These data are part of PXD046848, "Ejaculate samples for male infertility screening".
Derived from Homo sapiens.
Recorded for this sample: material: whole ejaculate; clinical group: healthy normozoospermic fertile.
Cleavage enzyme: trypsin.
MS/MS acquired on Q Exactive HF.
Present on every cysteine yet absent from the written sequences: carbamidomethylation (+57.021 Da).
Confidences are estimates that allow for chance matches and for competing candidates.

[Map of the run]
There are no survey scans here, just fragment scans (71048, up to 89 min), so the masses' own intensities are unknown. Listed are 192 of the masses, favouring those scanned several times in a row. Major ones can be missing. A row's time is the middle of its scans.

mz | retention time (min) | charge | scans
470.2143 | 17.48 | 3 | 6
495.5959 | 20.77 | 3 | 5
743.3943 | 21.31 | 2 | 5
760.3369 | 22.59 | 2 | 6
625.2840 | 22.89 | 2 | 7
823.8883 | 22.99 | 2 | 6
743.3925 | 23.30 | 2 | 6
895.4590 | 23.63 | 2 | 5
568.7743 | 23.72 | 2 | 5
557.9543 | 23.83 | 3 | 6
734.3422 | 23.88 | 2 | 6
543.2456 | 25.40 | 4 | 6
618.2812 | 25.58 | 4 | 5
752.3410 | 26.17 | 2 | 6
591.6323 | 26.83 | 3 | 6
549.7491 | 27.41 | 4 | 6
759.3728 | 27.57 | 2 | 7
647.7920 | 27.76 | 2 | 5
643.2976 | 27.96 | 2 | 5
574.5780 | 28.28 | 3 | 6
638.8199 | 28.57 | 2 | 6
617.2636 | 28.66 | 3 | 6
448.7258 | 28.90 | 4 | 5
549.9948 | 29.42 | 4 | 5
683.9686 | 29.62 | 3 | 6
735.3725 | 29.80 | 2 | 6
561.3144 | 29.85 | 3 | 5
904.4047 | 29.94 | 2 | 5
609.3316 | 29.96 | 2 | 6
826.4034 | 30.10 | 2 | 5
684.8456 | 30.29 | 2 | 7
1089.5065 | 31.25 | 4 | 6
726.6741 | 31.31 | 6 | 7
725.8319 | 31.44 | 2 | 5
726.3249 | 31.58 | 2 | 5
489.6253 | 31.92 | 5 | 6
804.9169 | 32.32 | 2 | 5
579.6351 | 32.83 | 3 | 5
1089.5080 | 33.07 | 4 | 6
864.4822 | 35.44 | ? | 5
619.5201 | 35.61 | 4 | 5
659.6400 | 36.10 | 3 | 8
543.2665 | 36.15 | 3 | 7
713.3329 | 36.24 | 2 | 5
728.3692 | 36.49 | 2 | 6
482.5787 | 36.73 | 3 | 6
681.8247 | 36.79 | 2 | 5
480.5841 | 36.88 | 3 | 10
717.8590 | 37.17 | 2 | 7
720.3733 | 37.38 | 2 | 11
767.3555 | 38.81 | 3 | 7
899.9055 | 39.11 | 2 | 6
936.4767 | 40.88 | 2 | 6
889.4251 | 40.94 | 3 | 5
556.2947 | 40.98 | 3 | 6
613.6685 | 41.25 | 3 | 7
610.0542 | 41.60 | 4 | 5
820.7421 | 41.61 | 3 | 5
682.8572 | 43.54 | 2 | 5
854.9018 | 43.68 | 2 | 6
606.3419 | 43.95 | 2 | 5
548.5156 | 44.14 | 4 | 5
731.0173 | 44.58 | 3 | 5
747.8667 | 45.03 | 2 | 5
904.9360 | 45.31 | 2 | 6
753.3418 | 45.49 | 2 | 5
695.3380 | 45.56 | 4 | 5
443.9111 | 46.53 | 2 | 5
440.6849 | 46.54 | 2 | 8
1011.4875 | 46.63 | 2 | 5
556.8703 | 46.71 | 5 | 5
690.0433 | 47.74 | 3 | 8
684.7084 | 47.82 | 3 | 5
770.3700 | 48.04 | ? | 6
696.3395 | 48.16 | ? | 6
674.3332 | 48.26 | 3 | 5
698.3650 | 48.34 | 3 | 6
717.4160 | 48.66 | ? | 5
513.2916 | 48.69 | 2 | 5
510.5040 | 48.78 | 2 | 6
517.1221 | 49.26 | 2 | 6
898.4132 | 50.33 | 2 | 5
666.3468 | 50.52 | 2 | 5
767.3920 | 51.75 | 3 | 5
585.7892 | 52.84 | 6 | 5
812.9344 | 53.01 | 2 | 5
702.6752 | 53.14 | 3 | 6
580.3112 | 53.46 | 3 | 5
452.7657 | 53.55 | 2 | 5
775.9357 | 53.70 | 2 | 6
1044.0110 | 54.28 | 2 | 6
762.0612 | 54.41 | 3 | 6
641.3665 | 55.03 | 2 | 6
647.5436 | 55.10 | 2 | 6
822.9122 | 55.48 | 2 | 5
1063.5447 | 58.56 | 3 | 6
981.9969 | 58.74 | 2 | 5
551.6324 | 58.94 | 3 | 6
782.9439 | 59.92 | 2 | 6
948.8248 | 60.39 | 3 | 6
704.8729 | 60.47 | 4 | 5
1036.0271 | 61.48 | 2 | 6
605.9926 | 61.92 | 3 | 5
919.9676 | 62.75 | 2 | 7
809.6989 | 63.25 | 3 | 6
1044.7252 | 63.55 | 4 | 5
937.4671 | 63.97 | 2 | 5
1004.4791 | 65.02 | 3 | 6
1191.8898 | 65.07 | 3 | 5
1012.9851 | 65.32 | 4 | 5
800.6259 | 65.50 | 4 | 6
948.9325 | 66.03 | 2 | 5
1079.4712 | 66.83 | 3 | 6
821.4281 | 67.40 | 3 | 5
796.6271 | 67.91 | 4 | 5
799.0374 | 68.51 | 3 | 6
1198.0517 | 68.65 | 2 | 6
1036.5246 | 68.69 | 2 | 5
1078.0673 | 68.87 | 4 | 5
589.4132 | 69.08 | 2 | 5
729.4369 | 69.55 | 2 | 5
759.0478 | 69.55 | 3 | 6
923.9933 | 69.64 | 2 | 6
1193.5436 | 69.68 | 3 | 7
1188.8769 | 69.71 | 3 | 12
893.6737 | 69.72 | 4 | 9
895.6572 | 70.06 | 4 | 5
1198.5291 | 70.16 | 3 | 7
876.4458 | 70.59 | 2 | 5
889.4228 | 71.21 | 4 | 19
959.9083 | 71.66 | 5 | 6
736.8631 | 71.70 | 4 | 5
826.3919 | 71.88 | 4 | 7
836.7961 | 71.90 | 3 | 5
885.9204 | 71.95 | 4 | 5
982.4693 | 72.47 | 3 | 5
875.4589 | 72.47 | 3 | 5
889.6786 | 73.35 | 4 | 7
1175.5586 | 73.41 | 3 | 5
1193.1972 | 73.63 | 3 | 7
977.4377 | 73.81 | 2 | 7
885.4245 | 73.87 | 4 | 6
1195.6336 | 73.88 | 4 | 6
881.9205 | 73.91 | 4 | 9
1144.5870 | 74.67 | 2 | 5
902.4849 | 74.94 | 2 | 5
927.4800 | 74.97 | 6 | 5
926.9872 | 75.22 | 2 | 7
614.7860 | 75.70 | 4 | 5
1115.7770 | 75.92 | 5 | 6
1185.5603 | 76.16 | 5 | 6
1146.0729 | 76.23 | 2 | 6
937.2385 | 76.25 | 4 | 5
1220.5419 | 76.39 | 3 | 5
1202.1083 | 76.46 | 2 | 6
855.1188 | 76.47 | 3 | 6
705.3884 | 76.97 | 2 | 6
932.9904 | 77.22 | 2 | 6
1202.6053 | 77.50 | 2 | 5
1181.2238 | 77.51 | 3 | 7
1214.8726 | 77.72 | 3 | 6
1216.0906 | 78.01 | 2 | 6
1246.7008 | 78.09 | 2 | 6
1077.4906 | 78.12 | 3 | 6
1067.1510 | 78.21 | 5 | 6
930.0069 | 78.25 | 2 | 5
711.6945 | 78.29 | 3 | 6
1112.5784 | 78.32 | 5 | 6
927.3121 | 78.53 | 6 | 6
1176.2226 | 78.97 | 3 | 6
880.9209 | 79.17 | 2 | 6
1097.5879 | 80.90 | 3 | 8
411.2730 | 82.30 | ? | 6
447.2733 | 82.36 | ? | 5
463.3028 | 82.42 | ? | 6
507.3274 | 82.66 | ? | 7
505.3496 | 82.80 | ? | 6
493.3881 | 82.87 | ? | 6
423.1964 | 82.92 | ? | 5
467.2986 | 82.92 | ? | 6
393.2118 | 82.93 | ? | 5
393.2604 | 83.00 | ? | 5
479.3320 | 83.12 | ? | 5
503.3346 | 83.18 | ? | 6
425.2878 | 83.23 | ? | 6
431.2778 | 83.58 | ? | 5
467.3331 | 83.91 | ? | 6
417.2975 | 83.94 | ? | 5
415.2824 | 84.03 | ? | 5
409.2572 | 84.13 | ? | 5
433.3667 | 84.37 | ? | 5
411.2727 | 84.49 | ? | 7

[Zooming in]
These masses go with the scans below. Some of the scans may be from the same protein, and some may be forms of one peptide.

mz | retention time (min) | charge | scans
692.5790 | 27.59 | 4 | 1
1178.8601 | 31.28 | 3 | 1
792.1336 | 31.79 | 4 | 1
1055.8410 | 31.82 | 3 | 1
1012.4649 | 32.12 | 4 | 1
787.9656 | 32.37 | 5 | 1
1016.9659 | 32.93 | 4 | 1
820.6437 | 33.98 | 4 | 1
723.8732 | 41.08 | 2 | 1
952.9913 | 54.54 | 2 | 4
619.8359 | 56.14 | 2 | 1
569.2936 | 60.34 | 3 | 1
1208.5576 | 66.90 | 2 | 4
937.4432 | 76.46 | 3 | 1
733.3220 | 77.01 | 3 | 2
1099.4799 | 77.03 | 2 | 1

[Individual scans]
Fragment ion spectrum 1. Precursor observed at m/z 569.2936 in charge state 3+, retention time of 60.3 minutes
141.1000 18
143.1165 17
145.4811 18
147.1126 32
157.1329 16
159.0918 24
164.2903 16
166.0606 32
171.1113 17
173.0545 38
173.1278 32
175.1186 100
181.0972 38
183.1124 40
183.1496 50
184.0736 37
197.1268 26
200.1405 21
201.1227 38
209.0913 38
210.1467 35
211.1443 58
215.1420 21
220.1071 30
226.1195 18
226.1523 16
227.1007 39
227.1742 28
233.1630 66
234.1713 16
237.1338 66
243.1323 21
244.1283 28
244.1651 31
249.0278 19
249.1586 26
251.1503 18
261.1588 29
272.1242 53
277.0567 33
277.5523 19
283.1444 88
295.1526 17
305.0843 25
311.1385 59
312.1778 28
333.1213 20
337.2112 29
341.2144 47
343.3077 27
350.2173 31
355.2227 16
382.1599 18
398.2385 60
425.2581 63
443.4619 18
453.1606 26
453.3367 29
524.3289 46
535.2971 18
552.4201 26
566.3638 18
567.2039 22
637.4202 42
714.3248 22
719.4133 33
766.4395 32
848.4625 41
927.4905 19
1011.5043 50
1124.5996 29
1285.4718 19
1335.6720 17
Matches:
1. DGVYFLYEALHGPPK: 99%
Source protein: Adenylosuccinate synthetase isozyme 2 (ADSS2, P30520)
Peak labels:
| m/z | ion |
|---|---|
| 147.1126 | y1 |
| 171.1113 | y3^2+ |
| 173.0545 | b2 |
| 226.1523 | y2-18 |
| 244.1283 | a3 |
| 244.1651 | y2 |
| 272.1242 | b3 |
| 341.2144 | y3 |
| 398.2385 | y4 |
| 535.2971 | y5 |
| 719.4133 | y7 |
| 848.4625 | y8 |
| 1124.5996 | y10 |

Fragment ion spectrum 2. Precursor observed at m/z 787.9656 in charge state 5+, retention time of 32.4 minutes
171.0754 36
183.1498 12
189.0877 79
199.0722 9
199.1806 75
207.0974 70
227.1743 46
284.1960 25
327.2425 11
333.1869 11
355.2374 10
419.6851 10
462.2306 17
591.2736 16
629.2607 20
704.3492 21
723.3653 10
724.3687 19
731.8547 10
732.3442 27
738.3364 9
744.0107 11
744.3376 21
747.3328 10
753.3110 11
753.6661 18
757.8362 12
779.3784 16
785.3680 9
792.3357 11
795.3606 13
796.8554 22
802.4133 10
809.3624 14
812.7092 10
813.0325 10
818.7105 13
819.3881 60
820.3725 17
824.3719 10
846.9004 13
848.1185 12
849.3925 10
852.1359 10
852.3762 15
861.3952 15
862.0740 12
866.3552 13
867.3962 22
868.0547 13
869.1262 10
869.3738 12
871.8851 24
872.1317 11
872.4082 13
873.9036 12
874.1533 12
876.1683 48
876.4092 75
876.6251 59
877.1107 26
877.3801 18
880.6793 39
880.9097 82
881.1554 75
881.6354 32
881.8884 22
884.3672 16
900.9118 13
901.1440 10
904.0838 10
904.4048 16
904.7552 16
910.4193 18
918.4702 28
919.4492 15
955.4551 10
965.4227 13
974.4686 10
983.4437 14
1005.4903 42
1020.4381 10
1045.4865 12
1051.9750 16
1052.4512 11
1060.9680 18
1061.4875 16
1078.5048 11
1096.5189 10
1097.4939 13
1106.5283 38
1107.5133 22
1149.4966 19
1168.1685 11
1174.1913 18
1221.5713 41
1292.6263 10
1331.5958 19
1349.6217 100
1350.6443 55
Matches:
1. ESSESHNIVITEHEVAQDDHLTQQYNEDRNPIST: 90%
Source protein: Semenogelin-2 (SEMG2, Q02383)
Peak labels:
| m/z | ion |
|---|---|
| 189.0877 | a2 |
| 199.0722 | b2-18 |
| 207.0974 | y2 |
| 732.3442 | b13^2+ |
| 785.3680 | y7-17 |
| 796.8554 | b14^2+ |
| 802.4133 | y7 |
| 866.3552 | b8-18 |
| 867.3962 | b23^3+ |
| 884.3672 | b8 |
| 965.4227 | b9-18 |
| 983.4437 | b9 |
| 1045.4865 | y9 |
| 1051.9750 | b19-18^2+ |
| 1052.4512 | b19-17^2+ |
| 1060.9680 | b19^2+ |
| 1078.5048 | b10-18 |
| 1096.5189 | b10 |

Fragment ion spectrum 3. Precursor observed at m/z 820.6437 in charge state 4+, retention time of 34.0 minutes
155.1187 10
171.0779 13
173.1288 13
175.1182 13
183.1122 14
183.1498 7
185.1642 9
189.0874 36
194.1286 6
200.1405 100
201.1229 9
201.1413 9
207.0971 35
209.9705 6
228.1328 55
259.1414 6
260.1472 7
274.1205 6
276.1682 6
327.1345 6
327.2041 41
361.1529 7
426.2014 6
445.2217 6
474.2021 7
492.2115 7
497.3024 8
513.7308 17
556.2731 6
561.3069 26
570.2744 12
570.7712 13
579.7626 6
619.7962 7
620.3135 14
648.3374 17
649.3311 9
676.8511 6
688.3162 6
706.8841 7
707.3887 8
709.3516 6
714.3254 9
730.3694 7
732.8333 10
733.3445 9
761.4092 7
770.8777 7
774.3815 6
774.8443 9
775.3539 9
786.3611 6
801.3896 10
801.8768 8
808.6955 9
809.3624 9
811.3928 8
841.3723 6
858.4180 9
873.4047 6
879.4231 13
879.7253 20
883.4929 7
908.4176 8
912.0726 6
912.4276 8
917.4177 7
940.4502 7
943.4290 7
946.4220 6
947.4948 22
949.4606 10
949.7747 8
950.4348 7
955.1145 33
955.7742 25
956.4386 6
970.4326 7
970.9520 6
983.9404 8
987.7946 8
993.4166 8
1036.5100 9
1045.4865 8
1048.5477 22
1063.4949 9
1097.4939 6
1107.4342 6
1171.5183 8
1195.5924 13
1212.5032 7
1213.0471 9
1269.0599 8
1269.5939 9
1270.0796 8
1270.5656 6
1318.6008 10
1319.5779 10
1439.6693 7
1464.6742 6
Relative to scan 2, the neutral mass is about 656.25 Da lighter. Shared peaks include that scan's y2 and y9. Shifted by that mass: scan 2's b9 to 327.2041 (b3 here).
Matches:
1. NIVITEHEVAQDDHLTQQYNEDRNPIST: 90%
Source protein: Semenogelin-2 (SEMG2, Q02383)
Peak labels:
| m/z | ion |
|---|---|
| 189.0874 | y2-18 |
| 200.1405 | a2 |
| 201.1413 | a2 iso1 |
| 207.0971 | y2 |
| 228.1328 | b2 |
| 327.2041 | b3 |
| 732.8333 | y12^2+ |
| 774.8443 | y13-17^2+ |
| 801.3896 | b14^2+ |
| 908.4176 | y15^2+ |
| 955.1145 | b24^3+ |
| 1036.5100 | b18^2+ |
| 1045.4865 | y9 |
| 1318.6008 | y11-18 |
| 1319.5779 | y11-17 |
| 1464.6742 | b13 |

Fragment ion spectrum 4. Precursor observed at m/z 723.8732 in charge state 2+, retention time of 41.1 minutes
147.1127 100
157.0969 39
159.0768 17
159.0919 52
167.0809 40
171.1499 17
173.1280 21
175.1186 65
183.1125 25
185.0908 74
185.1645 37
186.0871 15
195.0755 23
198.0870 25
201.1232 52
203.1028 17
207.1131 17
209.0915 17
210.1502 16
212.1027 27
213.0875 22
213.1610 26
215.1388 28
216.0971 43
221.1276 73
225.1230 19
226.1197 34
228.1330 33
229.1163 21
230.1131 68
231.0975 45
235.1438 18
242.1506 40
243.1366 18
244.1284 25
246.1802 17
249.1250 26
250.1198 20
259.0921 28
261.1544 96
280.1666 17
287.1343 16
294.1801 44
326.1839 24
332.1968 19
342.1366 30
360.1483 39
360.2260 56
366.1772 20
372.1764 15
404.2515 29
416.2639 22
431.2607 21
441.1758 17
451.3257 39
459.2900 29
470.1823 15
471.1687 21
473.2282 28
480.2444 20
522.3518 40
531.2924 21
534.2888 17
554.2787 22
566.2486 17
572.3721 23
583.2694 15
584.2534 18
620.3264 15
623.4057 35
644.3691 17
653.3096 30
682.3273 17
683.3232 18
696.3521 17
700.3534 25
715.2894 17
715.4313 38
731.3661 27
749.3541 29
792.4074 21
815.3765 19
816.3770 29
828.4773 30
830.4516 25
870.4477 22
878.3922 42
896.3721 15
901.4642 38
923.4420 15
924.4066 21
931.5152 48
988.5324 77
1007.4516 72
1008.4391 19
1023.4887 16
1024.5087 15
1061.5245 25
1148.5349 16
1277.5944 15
Matches:
1. AGSGSVCLALDQLR: 90%
Source protein: Spermatogenesis-associated protein 24 (SPATA24, Q86W54)
Peak labels:
| m/z | ion |
|---|---|
| 175.1186 | y1 |
| 198.0870 | b3-18 |
| 216.0971 | b3 |
| 342.1366 | b5-18 |
| 360.1483 | b5 |
| 416.2639 | y3 |
| 531.2924 | y4 |
| 644.3691 | y5 |
| 828.4773 | y7 |
| 988.5324 | y8 |
Looks chimeric with: TQGGSQSSYVLQTEELVVNK, 3+, precursor 723.04. Ions: y1 147.1127, b2 230.1131, y2 261.1544, b3 287.1343, y3 360.2260, y4 459.2900, y5 572.3721, b9 896.3721

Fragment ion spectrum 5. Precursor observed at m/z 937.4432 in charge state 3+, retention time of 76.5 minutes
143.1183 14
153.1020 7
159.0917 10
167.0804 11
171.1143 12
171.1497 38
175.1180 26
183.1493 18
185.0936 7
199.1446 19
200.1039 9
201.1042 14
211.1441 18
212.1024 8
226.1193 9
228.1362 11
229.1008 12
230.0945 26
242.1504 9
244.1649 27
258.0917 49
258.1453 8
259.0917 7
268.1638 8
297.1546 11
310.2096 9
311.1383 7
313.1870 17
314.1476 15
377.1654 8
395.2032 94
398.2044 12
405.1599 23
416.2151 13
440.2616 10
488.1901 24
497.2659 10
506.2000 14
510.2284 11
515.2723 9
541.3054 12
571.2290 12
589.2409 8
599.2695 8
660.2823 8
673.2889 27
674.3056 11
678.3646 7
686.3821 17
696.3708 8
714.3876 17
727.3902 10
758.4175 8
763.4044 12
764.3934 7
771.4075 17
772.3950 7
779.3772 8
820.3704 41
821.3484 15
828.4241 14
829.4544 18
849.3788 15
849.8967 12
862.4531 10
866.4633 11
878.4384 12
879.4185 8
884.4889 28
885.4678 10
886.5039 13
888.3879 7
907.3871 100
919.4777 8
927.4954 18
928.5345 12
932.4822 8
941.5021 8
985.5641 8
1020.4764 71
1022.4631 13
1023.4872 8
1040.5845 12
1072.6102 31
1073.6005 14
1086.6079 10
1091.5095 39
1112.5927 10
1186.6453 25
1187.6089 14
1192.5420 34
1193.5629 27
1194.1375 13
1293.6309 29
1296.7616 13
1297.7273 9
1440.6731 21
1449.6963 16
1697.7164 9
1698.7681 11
Matches:
1. AVSTGVQAGIPMPCFTTALSFYDGYR at M+1: 85%
2. none of these: 15%
Source protein: 6-phosphogluconate dehydrogenase, decarboxylating (PGD, P52209)
Peak labels:
| m/z | ion |
|---|---|
| 143.1183 | a2 |
| 153.1020 | b2-18 |
| 171.1143 | b2 |
| 175.1180 | y1 |
| 183.1493 | IP-28 internal |
| 200.1039 | QA internal |
| 201.1042 | PM-28 internal |
| 211.1441 | IP internal |
| 228.1362 | VQ internal |
| 229.1008 | PM internal |
| 230.0945 | PC-28 internal |
| 242.1504 | AGI internal |
| 258.0917 | PC internal |
| 258.1453 | b3 |
| 268.1638 | GIP internal |
| 311.1383 | FY internal |
| 395.2032 | y3 |
| 398.2044 | b5-18 |
| 405.1599 | PCF internal |
| 416.2151 | b5 |
| 497.2659 | b6-18 |
| 510.2284 | y4 |
| 515.2723 | b6 |
| 673.2889 | y5 |
| 686.3821 | a8 |
| 696.3708 | b8-18 |
| 714.3876 | b8 |
| 771.4075 | b9 |
| 820.3704 | y6 |
| 849.3788 | y14^2+ |
| 866.4633 | b10-18 |
| 884.4889 | b10 |
| 907.3871 | y7 |
| 1020.4764 | y8 |
| 1091.5095 | y9 |
| 1112.5927 | b12 |
| 1192.5420 | y10 |
| 1293.6309 | y11 |
| 1440.6731 | y12 |

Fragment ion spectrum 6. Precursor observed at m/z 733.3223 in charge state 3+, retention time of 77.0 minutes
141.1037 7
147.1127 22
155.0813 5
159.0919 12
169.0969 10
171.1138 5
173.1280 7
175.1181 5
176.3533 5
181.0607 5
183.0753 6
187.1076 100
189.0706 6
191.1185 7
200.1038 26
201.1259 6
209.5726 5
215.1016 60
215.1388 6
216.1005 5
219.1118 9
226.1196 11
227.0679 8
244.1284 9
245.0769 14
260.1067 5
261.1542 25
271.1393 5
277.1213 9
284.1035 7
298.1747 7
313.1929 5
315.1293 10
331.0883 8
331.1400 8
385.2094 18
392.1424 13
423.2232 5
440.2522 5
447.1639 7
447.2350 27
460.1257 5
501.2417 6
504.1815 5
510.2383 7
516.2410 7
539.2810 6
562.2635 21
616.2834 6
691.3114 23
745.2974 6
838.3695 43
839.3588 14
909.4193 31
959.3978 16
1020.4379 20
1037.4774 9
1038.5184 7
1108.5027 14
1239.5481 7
Matches:
1. DVLGMAQDEMAQAFEDWNK: 99%
Source protein: 6-phosphogluconate dehydrogenase, decarboxylating (PGD, P52209)
Peak labels:
| m/z | ion |
|---|---|
| 147.1127 | y1 |
| 159.0919 | W immonium |
| 171.1138 | LG internal |
| 187.1076 | a2 |
| 189.0706 | GM internal |
| 191.1185 | AF-28 internal |
| 200.1038 | AQ internal |
| 215.1016 | b2 |
| 219.1118 | AF internal |
| 227.0679 | DE-18 internal |
| 244.1284 | y2-17 |
| 245.0769 | DE internal |
| 260.1067 | GMA internal |
| 261.1542 | y2 |
| 271.1393 | AQA internal |
| 315.1293 | AQD internal |
| 385.2094 | b4 |
| 392.1424 | FED internal |
| 447.2350 | y3 |
| 510.2383 | y8-18^2+ |
| 516.2410 | b5 |
| 562.2635 | y4 |
| 691.3114 | y5 |
| 838.3695 | y6 |
| 909.4193 | y7 |
| 959.3978 | b9 |
| 1020.4379 | y8-17 |
| 1037.4774 | y8 |
| 1108.5027 | y9 |
| 1239.5481 | y10 |

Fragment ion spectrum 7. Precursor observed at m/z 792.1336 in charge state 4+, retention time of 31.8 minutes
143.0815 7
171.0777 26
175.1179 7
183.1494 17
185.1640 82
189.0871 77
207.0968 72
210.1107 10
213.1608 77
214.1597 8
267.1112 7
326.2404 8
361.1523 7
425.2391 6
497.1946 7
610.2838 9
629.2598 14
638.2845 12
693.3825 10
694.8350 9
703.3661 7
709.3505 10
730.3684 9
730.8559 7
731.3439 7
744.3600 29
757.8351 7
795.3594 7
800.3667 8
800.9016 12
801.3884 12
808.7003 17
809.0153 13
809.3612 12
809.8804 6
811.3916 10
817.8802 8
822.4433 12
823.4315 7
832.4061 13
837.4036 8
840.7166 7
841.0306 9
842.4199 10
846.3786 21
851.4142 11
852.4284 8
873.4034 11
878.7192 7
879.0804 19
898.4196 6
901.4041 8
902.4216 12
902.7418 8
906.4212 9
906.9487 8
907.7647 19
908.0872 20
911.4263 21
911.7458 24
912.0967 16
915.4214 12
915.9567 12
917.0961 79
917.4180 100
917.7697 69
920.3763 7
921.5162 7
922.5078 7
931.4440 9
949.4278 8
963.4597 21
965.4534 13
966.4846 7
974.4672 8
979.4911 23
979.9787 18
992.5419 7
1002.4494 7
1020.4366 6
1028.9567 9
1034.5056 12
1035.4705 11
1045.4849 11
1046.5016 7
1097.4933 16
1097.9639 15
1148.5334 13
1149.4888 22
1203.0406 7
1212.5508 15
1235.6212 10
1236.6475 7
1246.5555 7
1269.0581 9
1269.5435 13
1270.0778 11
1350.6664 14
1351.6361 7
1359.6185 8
Against scan 3, the neutral mass is about 114.04 Da lighter. Shared peaks include scan 3's y2 and y9. Moved by the same mass, divided by the ion's charge: scan 3's b3 to 213.1608 (b2 here), b14^2+ to 744.3600 (b13^2+ here), b18^2+ to 979.4911 (b17^2+ here), b24^3+ to 917.0961 (b23^3+ here).
Matches:
1. IVITEHEVAQDDHLTQQYNEDRNPIST: 99%
Source protein: Semenogelin-2 (SEMG2, Q02383)
Peak labels:
| m/z | ion |
|---|---|
| 185.1640 | a2 |
| 189.0871 | y2-18 |
| 207.0968 | y2 |
| 213.1608 | b2 |
| 326.2404 | b3 |
| 497.1946 | TEHE internal |
| 693.3825 | b6 |
| 744.3600 | b13^2+ |
| 800.9016 | b14^2+ |
| 822.4433 | b7 |
| 842.4199 | b15-18^2+ |
| 851.4142 | b15^2+ |
| 879.0804 | b22^3+ |
| 906.9487 | b16-17^2+ |
| 917.0961 | b23^3+ |
| 921.5162 | b8 |
| 931.4440 | y8 |
| 979.4911 | b17^2+ |
| 992.5419 | b9 |
| 1045.4849 | y9 |
| 1235.6212 | b11 |
| 1350.6664 | b12 |

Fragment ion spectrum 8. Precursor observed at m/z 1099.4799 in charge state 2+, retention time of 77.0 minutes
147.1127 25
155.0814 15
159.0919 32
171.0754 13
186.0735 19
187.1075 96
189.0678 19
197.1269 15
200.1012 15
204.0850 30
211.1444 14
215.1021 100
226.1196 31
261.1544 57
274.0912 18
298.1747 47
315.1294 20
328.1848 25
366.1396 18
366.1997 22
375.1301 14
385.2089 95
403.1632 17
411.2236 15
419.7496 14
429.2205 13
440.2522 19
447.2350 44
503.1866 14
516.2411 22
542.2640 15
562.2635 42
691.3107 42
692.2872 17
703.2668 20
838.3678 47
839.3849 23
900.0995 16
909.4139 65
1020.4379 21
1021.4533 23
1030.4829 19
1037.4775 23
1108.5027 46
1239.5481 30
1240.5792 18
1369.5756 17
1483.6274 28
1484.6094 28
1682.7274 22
Same neutral mass as scan 6, at another charge and at about the same time. Recurring here: scan 6's y3, y4, y5, y6, y7, y8, y9 and y10.
Matches:
1. DVLGMAQDEMAQAFEDWNK: 99%
Source protein: 6-phosphogluconate dehydrogenase, decarboxylating (PGD, P52209)
Peak labels:
| m/z | ion |
|---|---|
| 147.1127 | y1 |
| 159.0919 | W immonium |
| 187.1075 | a2 |
| 189.0678 | GM internal |
| 200.1012 | AQ internal |
| 215.1021 | b2 |
| 261.1544 | y2 |
| 315.1294 | AQD internal |
| 328.1848 | b3 |
| 385.2089 | b4 |
| 447.2350 | y3 |
| 516.2411 | b5 |
| 562.2635 | y4 |
| 691.3107 | y5 |
| 838.3678 | y6 |
| 909.4139 | y7 |
| 1020.4379 | y8-17 |
| 1037.4775 | y8 |
| 1108.5027 | y9 |
| 1239.5481 | y10 |
| 1483.6274 | y12 |
| 1682.7274 | y14 |

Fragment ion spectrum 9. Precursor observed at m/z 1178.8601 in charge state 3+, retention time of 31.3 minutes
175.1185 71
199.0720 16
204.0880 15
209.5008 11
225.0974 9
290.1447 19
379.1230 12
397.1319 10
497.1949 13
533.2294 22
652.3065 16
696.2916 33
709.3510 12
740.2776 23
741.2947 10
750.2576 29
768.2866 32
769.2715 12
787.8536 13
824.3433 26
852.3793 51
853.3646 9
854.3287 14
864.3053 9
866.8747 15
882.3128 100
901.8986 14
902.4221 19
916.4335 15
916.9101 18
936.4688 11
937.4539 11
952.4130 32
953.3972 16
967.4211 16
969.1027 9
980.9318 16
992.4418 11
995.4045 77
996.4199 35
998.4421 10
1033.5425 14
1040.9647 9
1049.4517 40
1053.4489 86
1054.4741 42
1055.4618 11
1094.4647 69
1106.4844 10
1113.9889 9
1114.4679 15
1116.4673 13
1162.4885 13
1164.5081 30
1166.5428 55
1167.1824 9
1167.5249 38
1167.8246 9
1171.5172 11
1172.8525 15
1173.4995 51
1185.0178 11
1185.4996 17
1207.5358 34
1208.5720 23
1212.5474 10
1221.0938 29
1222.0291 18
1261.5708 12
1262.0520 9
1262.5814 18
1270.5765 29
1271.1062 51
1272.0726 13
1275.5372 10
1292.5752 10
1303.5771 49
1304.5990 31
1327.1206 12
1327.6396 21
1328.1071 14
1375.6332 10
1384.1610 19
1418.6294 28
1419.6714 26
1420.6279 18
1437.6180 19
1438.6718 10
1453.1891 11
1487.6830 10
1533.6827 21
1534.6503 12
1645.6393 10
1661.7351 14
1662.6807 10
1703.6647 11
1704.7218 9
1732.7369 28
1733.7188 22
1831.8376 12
Matches:
1. [-17.0265]-QESSESHNIVITEHEVAQDDHLTQQYNEDR: 99%
Source protein: Semenogelin-2 (SEMG2, Q02383)
Peak labels:
| m/z | ion |
|---|---|
| 175.1185 | y1 |
| 225.0974 | SH internal |
| 290.1447 | y2 |
| 397.1319 | b4-18 |
| 497.1949 | TEHE internal |
| 533.2294 | y4 |
| 652.3065 | y10^2+ |
| 696.2916 | y5 |
| 740.2776 | a7 |
| 750.2576 | b7-18 |
| 768.2866 | b7 |
| 787.8536 | b14^2+ |
| 824.3433 | y6 |
| 852.3793 | b15^2+ |
| 854.3287 | a8 |
| 864.3053 | b8-18 |
| 866.8747 | y14^2+ |
| 882.3128 | b8 |
| 901.8986 | b16^2+ |
| 952.4130 | y7 |
| 980.9318 | y16^2+ |
| 992.4418 | b18-18^2+ |
| 995.4045 | b9 |
| 1040.9647 | y17-17^2+ |
| 1049.4517 | y17^2+ |
| 1053.4489 | y8 |
| 1094.4647 | b10 |
| 1113.9889 | y18^2+ |
| 1116.4673 | b20^2+ |
| 1164.5081 | y19^2+ |
| 1166.5428 | y9 |
| 1172.8525 | p-18^3+ |
| 1185.0178 | b21^2+ |
| 1207.5358 | b11 |
| 1212.5474 | y20-17^2+ |
| 1261.5708 | y21-18^2+ |
| 1262.0520 | y21-17^2+ |
| 1270.5765 | y21^2+ |
| 1303.5771 | y10 |
| 1327.1206 | y22^2+ |
| 1375.6332 | y23-17^2+ |
| 1384.1610 | y23^2+ |
| 1418.6294 | y11 |
| 1420.6279 | b13-17 |
| 1487.6830 | y25-17^2+ |
| 1533.6827 | y12 |
| 1661.7351 | y13 |
| 1732.7369 | y14 |
| 1831.8376 | y15 |

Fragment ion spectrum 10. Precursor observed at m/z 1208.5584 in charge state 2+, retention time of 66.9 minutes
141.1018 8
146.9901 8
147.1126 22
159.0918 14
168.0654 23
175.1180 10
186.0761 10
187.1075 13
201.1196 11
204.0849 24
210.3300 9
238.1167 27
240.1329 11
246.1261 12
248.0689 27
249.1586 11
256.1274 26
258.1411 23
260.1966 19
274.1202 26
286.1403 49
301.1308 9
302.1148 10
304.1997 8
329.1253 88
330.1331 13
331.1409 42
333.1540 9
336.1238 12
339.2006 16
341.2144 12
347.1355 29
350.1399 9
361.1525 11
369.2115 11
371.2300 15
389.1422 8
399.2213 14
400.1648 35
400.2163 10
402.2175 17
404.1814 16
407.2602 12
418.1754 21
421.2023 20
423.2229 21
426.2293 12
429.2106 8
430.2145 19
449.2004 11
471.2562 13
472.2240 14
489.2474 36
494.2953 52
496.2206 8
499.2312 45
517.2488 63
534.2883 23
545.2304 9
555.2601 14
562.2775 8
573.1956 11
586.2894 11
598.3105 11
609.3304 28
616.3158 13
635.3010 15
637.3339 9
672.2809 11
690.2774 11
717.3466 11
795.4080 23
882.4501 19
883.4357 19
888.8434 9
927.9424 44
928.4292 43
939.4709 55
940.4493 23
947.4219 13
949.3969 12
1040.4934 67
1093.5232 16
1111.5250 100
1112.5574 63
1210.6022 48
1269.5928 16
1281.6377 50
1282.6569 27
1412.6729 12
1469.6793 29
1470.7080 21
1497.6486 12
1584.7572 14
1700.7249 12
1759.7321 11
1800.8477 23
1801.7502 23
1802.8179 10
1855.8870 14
Matches:
1. VSCLGVTDDGMAVATGSWDSFLK: 99%
Source protein: Guanine nucleotide-binding protein G(I)/G(S)/G(T) subunit beta-2 (GNB2, P62879) (or a close relative)
Peak labels:
| m/z | ion |
|---|---|
| 147.1126 | y1 |
| 159.0918 | W immonium |
| 187.1075 | b2 |
| 260.1966 | y2 |
| 329.1253 | b3-18 |
| 331.1409 | CLG internal |
| 347.1355 | b3 |
| 361.1525 | SCL internal |
| 371.2300 | LGVT internal |
| 389.1422 | SWD internal |
| 407.2602 | y3 |
| 418.1754 | SCLG internal |
| 430.2145 | CLGV internal |
| 489.2474 | a5 |
| 494.2953 | y4 |
| 499.2312 | b5-18 |
| 517.2488 | b5 |
| 598.3105 | b6-18 |
| 609.3304 | y5 |
| 616.3158 | b6 |
| 717.3466 | b7 |
| 795.4080 | y6 |
| 882.4501 | y7 |
| 939.4709 | y8 |
| 947.4219 | b9 |
| 1040.4934 | y9 |
| 1093.5232 | y10-18 |
| 1111.5250 | y10 |
| 1210.6022 | y11 |
| 1281.6377 | y12 |
| 1412.6729 | y13 |
| 1584.7572 | y15 |

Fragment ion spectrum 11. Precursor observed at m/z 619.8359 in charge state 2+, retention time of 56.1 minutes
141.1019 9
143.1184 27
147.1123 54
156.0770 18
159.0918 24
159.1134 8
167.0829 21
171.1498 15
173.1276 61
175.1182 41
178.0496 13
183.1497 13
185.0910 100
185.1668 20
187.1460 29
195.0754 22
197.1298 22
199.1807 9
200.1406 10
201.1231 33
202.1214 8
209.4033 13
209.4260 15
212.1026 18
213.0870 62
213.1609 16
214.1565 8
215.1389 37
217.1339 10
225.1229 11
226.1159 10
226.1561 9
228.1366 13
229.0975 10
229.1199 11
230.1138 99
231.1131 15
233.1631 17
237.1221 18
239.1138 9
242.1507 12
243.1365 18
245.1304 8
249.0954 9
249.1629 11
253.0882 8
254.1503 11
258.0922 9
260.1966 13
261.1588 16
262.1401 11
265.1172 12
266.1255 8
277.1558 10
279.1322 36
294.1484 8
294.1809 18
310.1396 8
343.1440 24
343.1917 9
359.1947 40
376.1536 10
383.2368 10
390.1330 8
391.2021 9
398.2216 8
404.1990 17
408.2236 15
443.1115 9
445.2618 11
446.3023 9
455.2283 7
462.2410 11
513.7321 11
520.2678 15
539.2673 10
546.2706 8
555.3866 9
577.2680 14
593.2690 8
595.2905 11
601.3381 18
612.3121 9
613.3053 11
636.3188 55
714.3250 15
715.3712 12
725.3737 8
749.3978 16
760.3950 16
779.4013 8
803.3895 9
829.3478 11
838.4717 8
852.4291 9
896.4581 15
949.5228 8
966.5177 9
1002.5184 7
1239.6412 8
Matches:
1. TQIFLPMNFK: 99%
Source protein: Ecto-ADP-ribosyltransferase 3 (ART3, Q13508)
Peak labels:
| m/z | ion |
|---|---|
| 147.1123 | y1 |
| 202.1214 | a2 |
| 212.1026 | b2-18 |
| 213.0870 | b2-17 |
| 230.1138 | b2 |
| 277.1558 | y2-17 |
| 294.1809 | y2 |
| 343.1440 | PMN internal |
| 343.1917 | b3 |
| 391.2021 | y3-17 |
| 408.2236 | y3 |
| 539.2673 | y4 |
| 636.3188 | y5 |
| 749.3978 | y6 |
| 896.4581 | y7 |
Looks chimeric with: LFHTNFYDTVGTIQLINDHVK, 4+, precursor 619.57. Ions: b2 261.1588, y3 383.2368, y5 612.3121, b5 613.3053, y7 838.4717

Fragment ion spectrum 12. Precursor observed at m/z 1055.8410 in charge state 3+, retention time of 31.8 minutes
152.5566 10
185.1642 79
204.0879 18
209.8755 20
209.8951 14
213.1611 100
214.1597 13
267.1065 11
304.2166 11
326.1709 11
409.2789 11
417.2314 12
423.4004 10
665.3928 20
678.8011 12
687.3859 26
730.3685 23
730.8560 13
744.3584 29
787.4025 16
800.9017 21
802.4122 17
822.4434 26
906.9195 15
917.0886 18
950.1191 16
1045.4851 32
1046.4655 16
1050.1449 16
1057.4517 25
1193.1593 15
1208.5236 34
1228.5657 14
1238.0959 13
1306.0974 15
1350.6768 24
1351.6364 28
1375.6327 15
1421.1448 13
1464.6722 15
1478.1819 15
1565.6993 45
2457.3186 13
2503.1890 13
The same neutral mass as scan 7, at another charge and at about the same time. Recurring here: that scan's b2, b7, b12, b13^2+, b14^2+ and y9.
Matches:
1. IVITEHEVAQDDHLTQQYNEDRNPIST: 90%
Source protein: Semenogelin-2 (SEMG2, Q02383)
Peak labels:
| m/z | ion |
|---|---|
| 185.1642 | a2 |
| 213.1611 | b2 |
| 267.1065 | EH internal |
| 409.2789 | b4-18 |
| 417.2314 | y4 |
| 687.3859 | y6 |
| 744.3584 | b13^2+ |
| 800.9017 | b14^2+ |
| 802.4122 | y7 |
| 822.4434 | b7 |
| 1045.4851 | y9 |
| 1050.1449 | p-17^3+ |
| 1228.5657 | y21-17^2+ |
| 1350.6768 | b12 |
| 1464.6722 | y12 |
| 1565.6993 | y13 |

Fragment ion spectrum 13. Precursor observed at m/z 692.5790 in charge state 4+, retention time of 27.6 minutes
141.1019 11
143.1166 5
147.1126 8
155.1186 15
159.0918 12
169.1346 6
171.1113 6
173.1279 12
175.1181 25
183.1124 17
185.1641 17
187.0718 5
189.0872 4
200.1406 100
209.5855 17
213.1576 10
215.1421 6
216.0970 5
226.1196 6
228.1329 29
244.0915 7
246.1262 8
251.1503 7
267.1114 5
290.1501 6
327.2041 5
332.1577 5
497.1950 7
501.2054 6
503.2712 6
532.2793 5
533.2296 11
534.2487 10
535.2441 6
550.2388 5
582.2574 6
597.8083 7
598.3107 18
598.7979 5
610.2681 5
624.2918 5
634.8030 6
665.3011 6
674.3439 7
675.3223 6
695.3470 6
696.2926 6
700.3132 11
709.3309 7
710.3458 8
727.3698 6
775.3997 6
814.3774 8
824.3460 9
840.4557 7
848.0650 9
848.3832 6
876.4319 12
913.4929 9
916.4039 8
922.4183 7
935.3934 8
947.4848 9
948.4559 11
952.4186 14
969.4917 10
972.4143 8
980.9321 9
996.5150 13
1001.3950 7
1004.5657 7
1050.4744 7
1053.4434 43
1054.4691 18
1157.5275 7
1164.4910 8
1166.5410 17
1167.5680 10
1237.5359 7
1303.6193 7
Compared with scan 3, this peptide measures about 512.26 Da lighter. The peaks in common include scan 3's b2 and b3. Moved by the same mass: that scan's y9 to 533.2296 (y4 here).
Matches:
1. NIVITEHEVAQDDHLTQQYNEDR: 99%
Source protein: Semenogelin-2 (SEMG2, Q02383)
Peak labels:
| m/z | ion |
|---|---|
| 175.1181 | y1 |
| 200.1406 | a2 |
| 228.1329 | b2 |
| 290.1501 | y2 |
| 327.2041 | b3 |
| 497.1950 | TEHE internal |
| 533.2296 | y4 |
| 696.2926 | y5 |
| 814.3774 | y20^3+ |
| 824.3460 | y6 |
| 916.4039 | y15^2+ |
| 935.3934 | y7-17 |
| 952.4186 | y7 |
| 972.4143 | y16-17^2+ |
| 980.9321 | y16^2+ |
| 1053.4434 | y8 |
| 1164.4910 | y19^2+ |
| 1166.5410 | y9 |
| 1303.6193 | y10 |

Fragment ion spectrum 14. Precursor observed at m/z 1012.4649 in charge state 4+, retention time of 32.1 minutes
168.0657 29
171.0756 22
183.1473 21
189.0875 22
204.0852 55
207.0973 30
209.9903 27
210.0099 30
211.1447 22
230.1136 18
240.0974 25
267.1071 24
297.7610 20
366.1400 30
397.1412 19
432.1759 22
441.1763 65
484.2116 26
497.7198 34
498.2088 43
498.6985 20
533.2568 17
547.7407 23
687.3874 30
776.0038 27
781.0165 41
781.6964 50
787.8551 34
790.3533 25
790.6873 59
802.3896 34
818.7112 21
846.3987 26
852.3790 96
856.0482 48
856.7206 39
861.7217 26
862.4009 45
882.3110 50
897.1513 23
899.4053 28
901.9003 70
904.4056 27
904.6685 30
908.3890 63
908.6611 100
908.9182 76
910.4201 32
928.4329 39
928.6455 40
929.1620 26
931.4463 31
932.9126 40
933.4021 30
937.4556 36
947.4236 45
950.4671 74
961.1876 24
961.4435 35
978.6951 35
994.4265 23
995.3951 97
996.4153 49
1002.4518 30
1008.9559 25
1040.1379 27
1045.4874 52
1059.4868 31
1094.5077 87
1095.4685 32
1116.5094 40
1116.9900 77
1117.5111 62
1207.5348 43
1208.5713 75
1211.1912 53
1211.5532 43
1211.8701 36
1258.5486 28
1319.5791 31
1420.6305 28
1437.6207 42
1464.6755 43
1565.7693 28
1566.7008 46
Against scan 9, the neutral mass is about 512.27 Da heavier. The peaks in common include that scan's b8, b9, b14^2+, b15^2+ and b16^2+. Shifted by that mass, divided by the ion's charge: scan 9's y1 to 687.3874 (y6 here), y4 to 1045.4874 (y9 here), y5 to 1208.5713 (y10 here), y7 to 1464.6755 (y12 here), y19^2+ to 1420.6305 (y24^2+ here).
Matches:
1. [-17.0265]-QESSESHNIVITEHEVAQDDHLTQQYNEDRNPIST: 99%
Source protein: Semenogelin-2 (SEMG2, Q02383)
Peak labels:
| m/z | ion |
|---|---|
| 189.0875 | y2-18 |
| 207.0973 | y2 |
| 397.1412 | b4-18 |
| 498.2088 | b9^2+ |
| 547.7407 | b10^2+ |
| 687.3874 | y6 |
| 787.8551 | b14^2+ |
| 790.3533 | b21^3+ |
| 790.6873 | b21^3+ iso1 |
| 802.3896 | y7 |
| 852.3790 | b15^2+ |
| 861.7217 | b23^3+ |
| 882.3110 | b8 |
| 901.9003 | b16^2+ |
| 904.4056 | b24^3+ |
| 928.4329 | b17-18^2+ |
| 931.4463 | y8 |
| 947.4236 | y24^3+ |
| 995.3951 | b9 |
| 1045.4874 | y9 |
| 1116.5094 | b20^2+ |
| 1208.5713 | y10 |
| 1211.5532 | y31^3+ |
| 1319.5791 | y11-17 |
| 1420.6305 | y24^2+ |
| 1437.6207 | b13 |
| 1464.6755 | y12 |

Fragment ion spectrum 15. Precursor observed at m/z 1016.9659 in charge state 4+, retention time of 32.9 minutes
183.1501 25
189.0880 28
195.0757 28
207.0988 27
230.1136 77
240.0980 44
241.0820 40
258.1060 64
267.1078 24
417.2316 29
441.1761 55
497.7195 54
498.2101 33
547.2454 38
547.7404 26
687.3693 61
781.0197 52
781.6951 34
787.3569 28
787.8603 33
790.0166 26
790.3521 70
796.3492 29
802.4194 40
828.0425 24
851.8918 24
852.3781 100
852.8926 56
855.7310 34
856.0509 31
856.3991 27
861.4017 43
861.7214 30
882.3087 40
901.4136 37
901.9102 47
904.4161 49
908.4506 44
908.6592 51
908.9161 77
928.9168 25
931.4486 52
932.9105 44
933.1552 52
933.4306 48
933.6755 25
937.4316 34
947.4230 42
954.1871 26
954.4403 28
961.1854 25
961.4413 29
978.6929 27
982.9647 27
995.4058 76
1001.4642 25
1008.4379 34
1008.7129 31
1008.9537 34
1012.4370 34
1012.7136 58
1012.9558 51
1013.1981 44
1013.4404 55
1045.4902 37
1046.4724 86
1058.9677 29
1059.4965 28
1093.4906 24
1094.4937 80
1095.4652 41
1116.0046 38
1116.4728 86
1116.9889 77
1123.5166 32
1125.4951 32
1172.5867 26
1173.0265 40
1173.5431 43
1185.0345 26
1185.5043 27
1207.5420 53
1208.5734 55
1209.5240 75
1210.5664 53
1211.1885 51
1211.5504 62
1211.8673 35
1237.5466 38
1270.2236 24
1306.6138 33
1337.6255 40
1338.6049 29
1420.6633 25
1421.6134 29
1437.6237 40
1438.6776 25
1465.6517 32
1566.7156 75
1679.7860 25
Against scan 12, this peptide measures about 899.33 Da heavier. The peaks in common include that scan's y4, y6 and y7.
Matches:
1. QESSESHNIVITEHEVAQDDHLTQQYN[+0.9840]EDRNPIST: 65%
2. QESSESHNIVITEHEVAQDDHLTQ[+0.9840]QYNEDRNPIST: 15%
3. QESSESHNIVITEHEVAQDDHLTQQ[+0.9840]YNEDRNPIST: 10%
Localization is not certain.
Source protein: Semenogelin-2 (SEMG2, Q02383)
Peak labels for the first candidate:
| m/z | ion |
|---|---|
| 189.0880 | y2-18 |
| 207.0988 | y2 |
| 230.1136 | a2 |
| 240.0980 | b2-18 |
| 241.0820 | b2-17 |
| 258.1060 | b2 |
| 267.1078 | EH internal |
| 417.2316 | y4 |
| 441.1761 | b8-18^2+ |
| 497.7195 | b9-18^2+ |
| 498.2101 | b9-17^2+ |
| 547.2454 | b10-18^2+ |
| 547.7404 | b10-17^2+ |
| 687.3693 | y6 |
| 787.3569 | b14-18^2+ |
| 787.8603 | b14-17^2+ |
| 802.4194 | y7 |
| 851.8918 | b15-18^2+ |
| 852.3781 | b15-17^2+ |
| 882.3087 | b8-17 |
| 901.4136 | b16-18^2+ |
| 901.9102 | b16-17^2+ |
| 908.9161 | y15^2+ |
| 931.4486 | y8 |
| 937.4316 | b17-17^2+ |
| 995.4058 | b9-17 |
| 1001.4642 | b18-17^2+ |
| 1012.4370 | b9 |
| 1012.7136 | p-17^4+ |
| 1012.9558 | p-17^4+ iso1 |
| 1013.1981 | p-17^4+ iso2 |
| 1013.4404 | p-17^4+ iso3 |
| 1046.4724 | y9 |
| 1058.9677 | b19-17^2+ |
| 1093.4906 | b10-18 |
| 1094.4937 | b10-17 |
| 1116.0046 | b20-18^2+ |
| 1116.4728 | b20-17^2+ |
| 1123.5166 | y19^2+ |
| 1173.0265 | y20^2+ |
| 1185.0345 | b21-17^2+ |
| 1207.5420 | b11-17 |
| 1209.5240 | y10 |
| 1237.5466 | y21^2+ |
| 1437.6237 | b13-17 |
| 1465.6517 | y12 |
| 1566.7156 | y13 |
| 1679.7860 | y14 |

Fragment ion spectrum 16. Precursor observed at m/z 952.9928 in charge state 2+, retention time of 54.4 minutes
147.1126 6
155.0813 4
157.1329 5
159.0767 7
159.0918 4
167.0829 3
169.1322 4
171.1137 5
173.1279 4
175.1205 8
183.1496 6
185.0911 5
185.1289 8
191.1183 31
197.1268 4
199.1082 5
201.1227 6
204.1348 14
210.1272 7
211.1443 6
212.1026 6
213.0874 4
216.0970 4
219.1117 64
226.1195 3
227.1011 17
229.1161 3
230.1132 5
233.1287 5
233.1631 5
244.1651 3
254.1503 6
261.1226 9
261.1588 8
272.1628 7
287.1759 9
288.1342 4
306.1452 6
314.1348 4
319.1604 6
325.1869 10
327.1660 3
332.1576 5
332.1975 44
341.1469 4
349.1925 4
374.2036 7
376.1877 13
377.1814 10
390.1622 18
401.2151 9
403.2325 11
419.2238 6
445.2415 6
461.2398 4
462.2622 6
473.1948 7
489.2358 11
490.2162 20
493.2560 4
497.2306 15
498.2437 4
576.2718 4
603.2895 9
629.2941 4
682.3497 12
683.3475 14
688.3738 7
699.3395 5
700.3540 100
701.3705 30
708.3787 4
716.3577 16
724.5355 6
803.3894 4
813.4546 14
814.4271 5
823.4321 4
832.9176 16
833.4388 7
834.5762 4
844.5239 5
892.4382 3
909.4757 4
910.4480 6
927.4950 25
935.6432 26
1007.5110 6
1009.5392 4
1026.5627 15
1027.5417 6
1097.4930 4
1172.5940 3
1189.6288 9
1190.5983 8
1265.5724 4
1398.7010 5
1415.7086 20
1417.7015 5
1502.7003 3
Matches:
1. AFLASPEYVNLPINGN[+0.9840]GK: 99%
Source protein: Glutathione S-transferase P (GSTP1, P09211)
Peak labels:
| m/z | ion |
|---|---|
| 147.1126 | y1 |
| 157.1329 | LA-28 internal |
| 159.0767 | AS internal |
| 167.0829 | SP-18 internal |
| 183.1496 | LP-28 internal |
| 185.0911 | SP internal |
| 185.1289 | LA internal |
| 191.1183 | a2 |
| 199.1082 | PE-28 internal |
| 204.1348 | y2 |
| 211.1443 | LP internal |
| 219.1117 | b2 |
| 227.1011 | PE internal |
| 233.1631 | FL-28 internal |
| 261.1588 | FL internal |
| 314.1348 | SPE internal |
| 319.1604 | y3 |
| 325.1869 | NLP internal |
| 332.1975 | b3 |
| 376.1877 | y4 |
| 377.1814 | YVN internal |
| 390.1622 | PEY internal |
| 403.2325 | b4 |
| 473.1948 | y5-17 |
| 489.2358 | PEYV internal |
| 490.2162 | y5 |
| 683.3475 | y7-17 |
| 700.3540 | y7 |
| 716.3577 | b7 |
| 813.4546 | y8 |
| 910.4480 | y9-17 |
| 927.4950 | y9 |
| 1009.5392 | y10-17 |
| 1026.5627 | y10 |
| 1172.5940 | y11-17 |
| 1189.6288 | y11 |
| 1398.7010 | y13-17 |
| 1415.7086 | y13 |

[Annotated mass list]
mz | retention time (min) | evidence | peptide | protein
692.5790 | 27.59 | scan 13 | NIVITEHEVAQDDHLTQQYNEDR | SEMG2
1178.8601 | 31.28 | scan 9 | [-17.0265]-QESSESHNIVITEHEVAQDDHLTQQYNEDR | SEMG2
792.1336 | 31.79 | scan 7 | IVITEHEVAQDDHLTQQYNEDRNPIST | SEMG2
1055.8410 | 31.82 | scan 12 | IVITEHEVAQDDHLTQQYNEDRNPIST | SEMG2
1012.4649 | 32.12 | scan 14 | [-17.0265]-QESSESHNIVITEHEVAQDDHLTQQYNEDRNPIST | SEMG2
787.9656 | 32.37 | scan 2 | ESSESHNIVITEHEVAQDDHLTQQYNEDRNPIST | SEMG2
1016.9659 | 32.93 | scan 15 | QESSESHNIVITEHEVAQDDHLTQQYN[+0.9840]EDRNPIST (site uncertain) | SEMG2
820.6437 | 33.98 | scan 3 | NIVITEHEVAQDDHLTQQYNEDRNPIST | SEMG2
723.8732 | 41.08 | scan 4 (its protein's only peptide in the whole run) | AGSGSVCLALDQLR | SPATA24 (rests on one peptide)
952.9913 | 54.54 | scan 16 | AFLASPEYVNLPINGN[+0.9840]GK | GSTP1
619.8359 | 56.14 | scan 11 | TQIFLPMNFK | ART3
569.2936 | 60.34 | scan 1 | DGVYFLYEALHGPPK | ADSS2
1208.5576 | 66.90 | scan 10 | VSCLGVTDDGMAVATGSWDSFLK | GNB2 (or a close relative)
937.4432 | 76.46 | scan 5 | AVSTGVQAGIPMPCFTTALSFYDGYR at M+1 | PGD
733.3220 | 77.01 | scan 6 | DVLGMAQDEMAQAFEDWNK | PGD
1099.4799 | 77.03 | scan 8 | DVLGMAQDEMAQAFEDWNK | PGD

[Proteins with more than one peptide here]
- Scans 2, 3, 7, 9, 12, 13, 14 and 15: 6 peptides of Semenogelin-2 (SEMG2, Q02383). These scans cover residues 548-582 of its 582 residues.
- Scans 5, 6 and 8: 2 peptides of 6-phosphogluconate dehydrogenase, decarboxylating (PGD, P52209). These scans cover residues 207-225 and 409-434 of its 483 residues.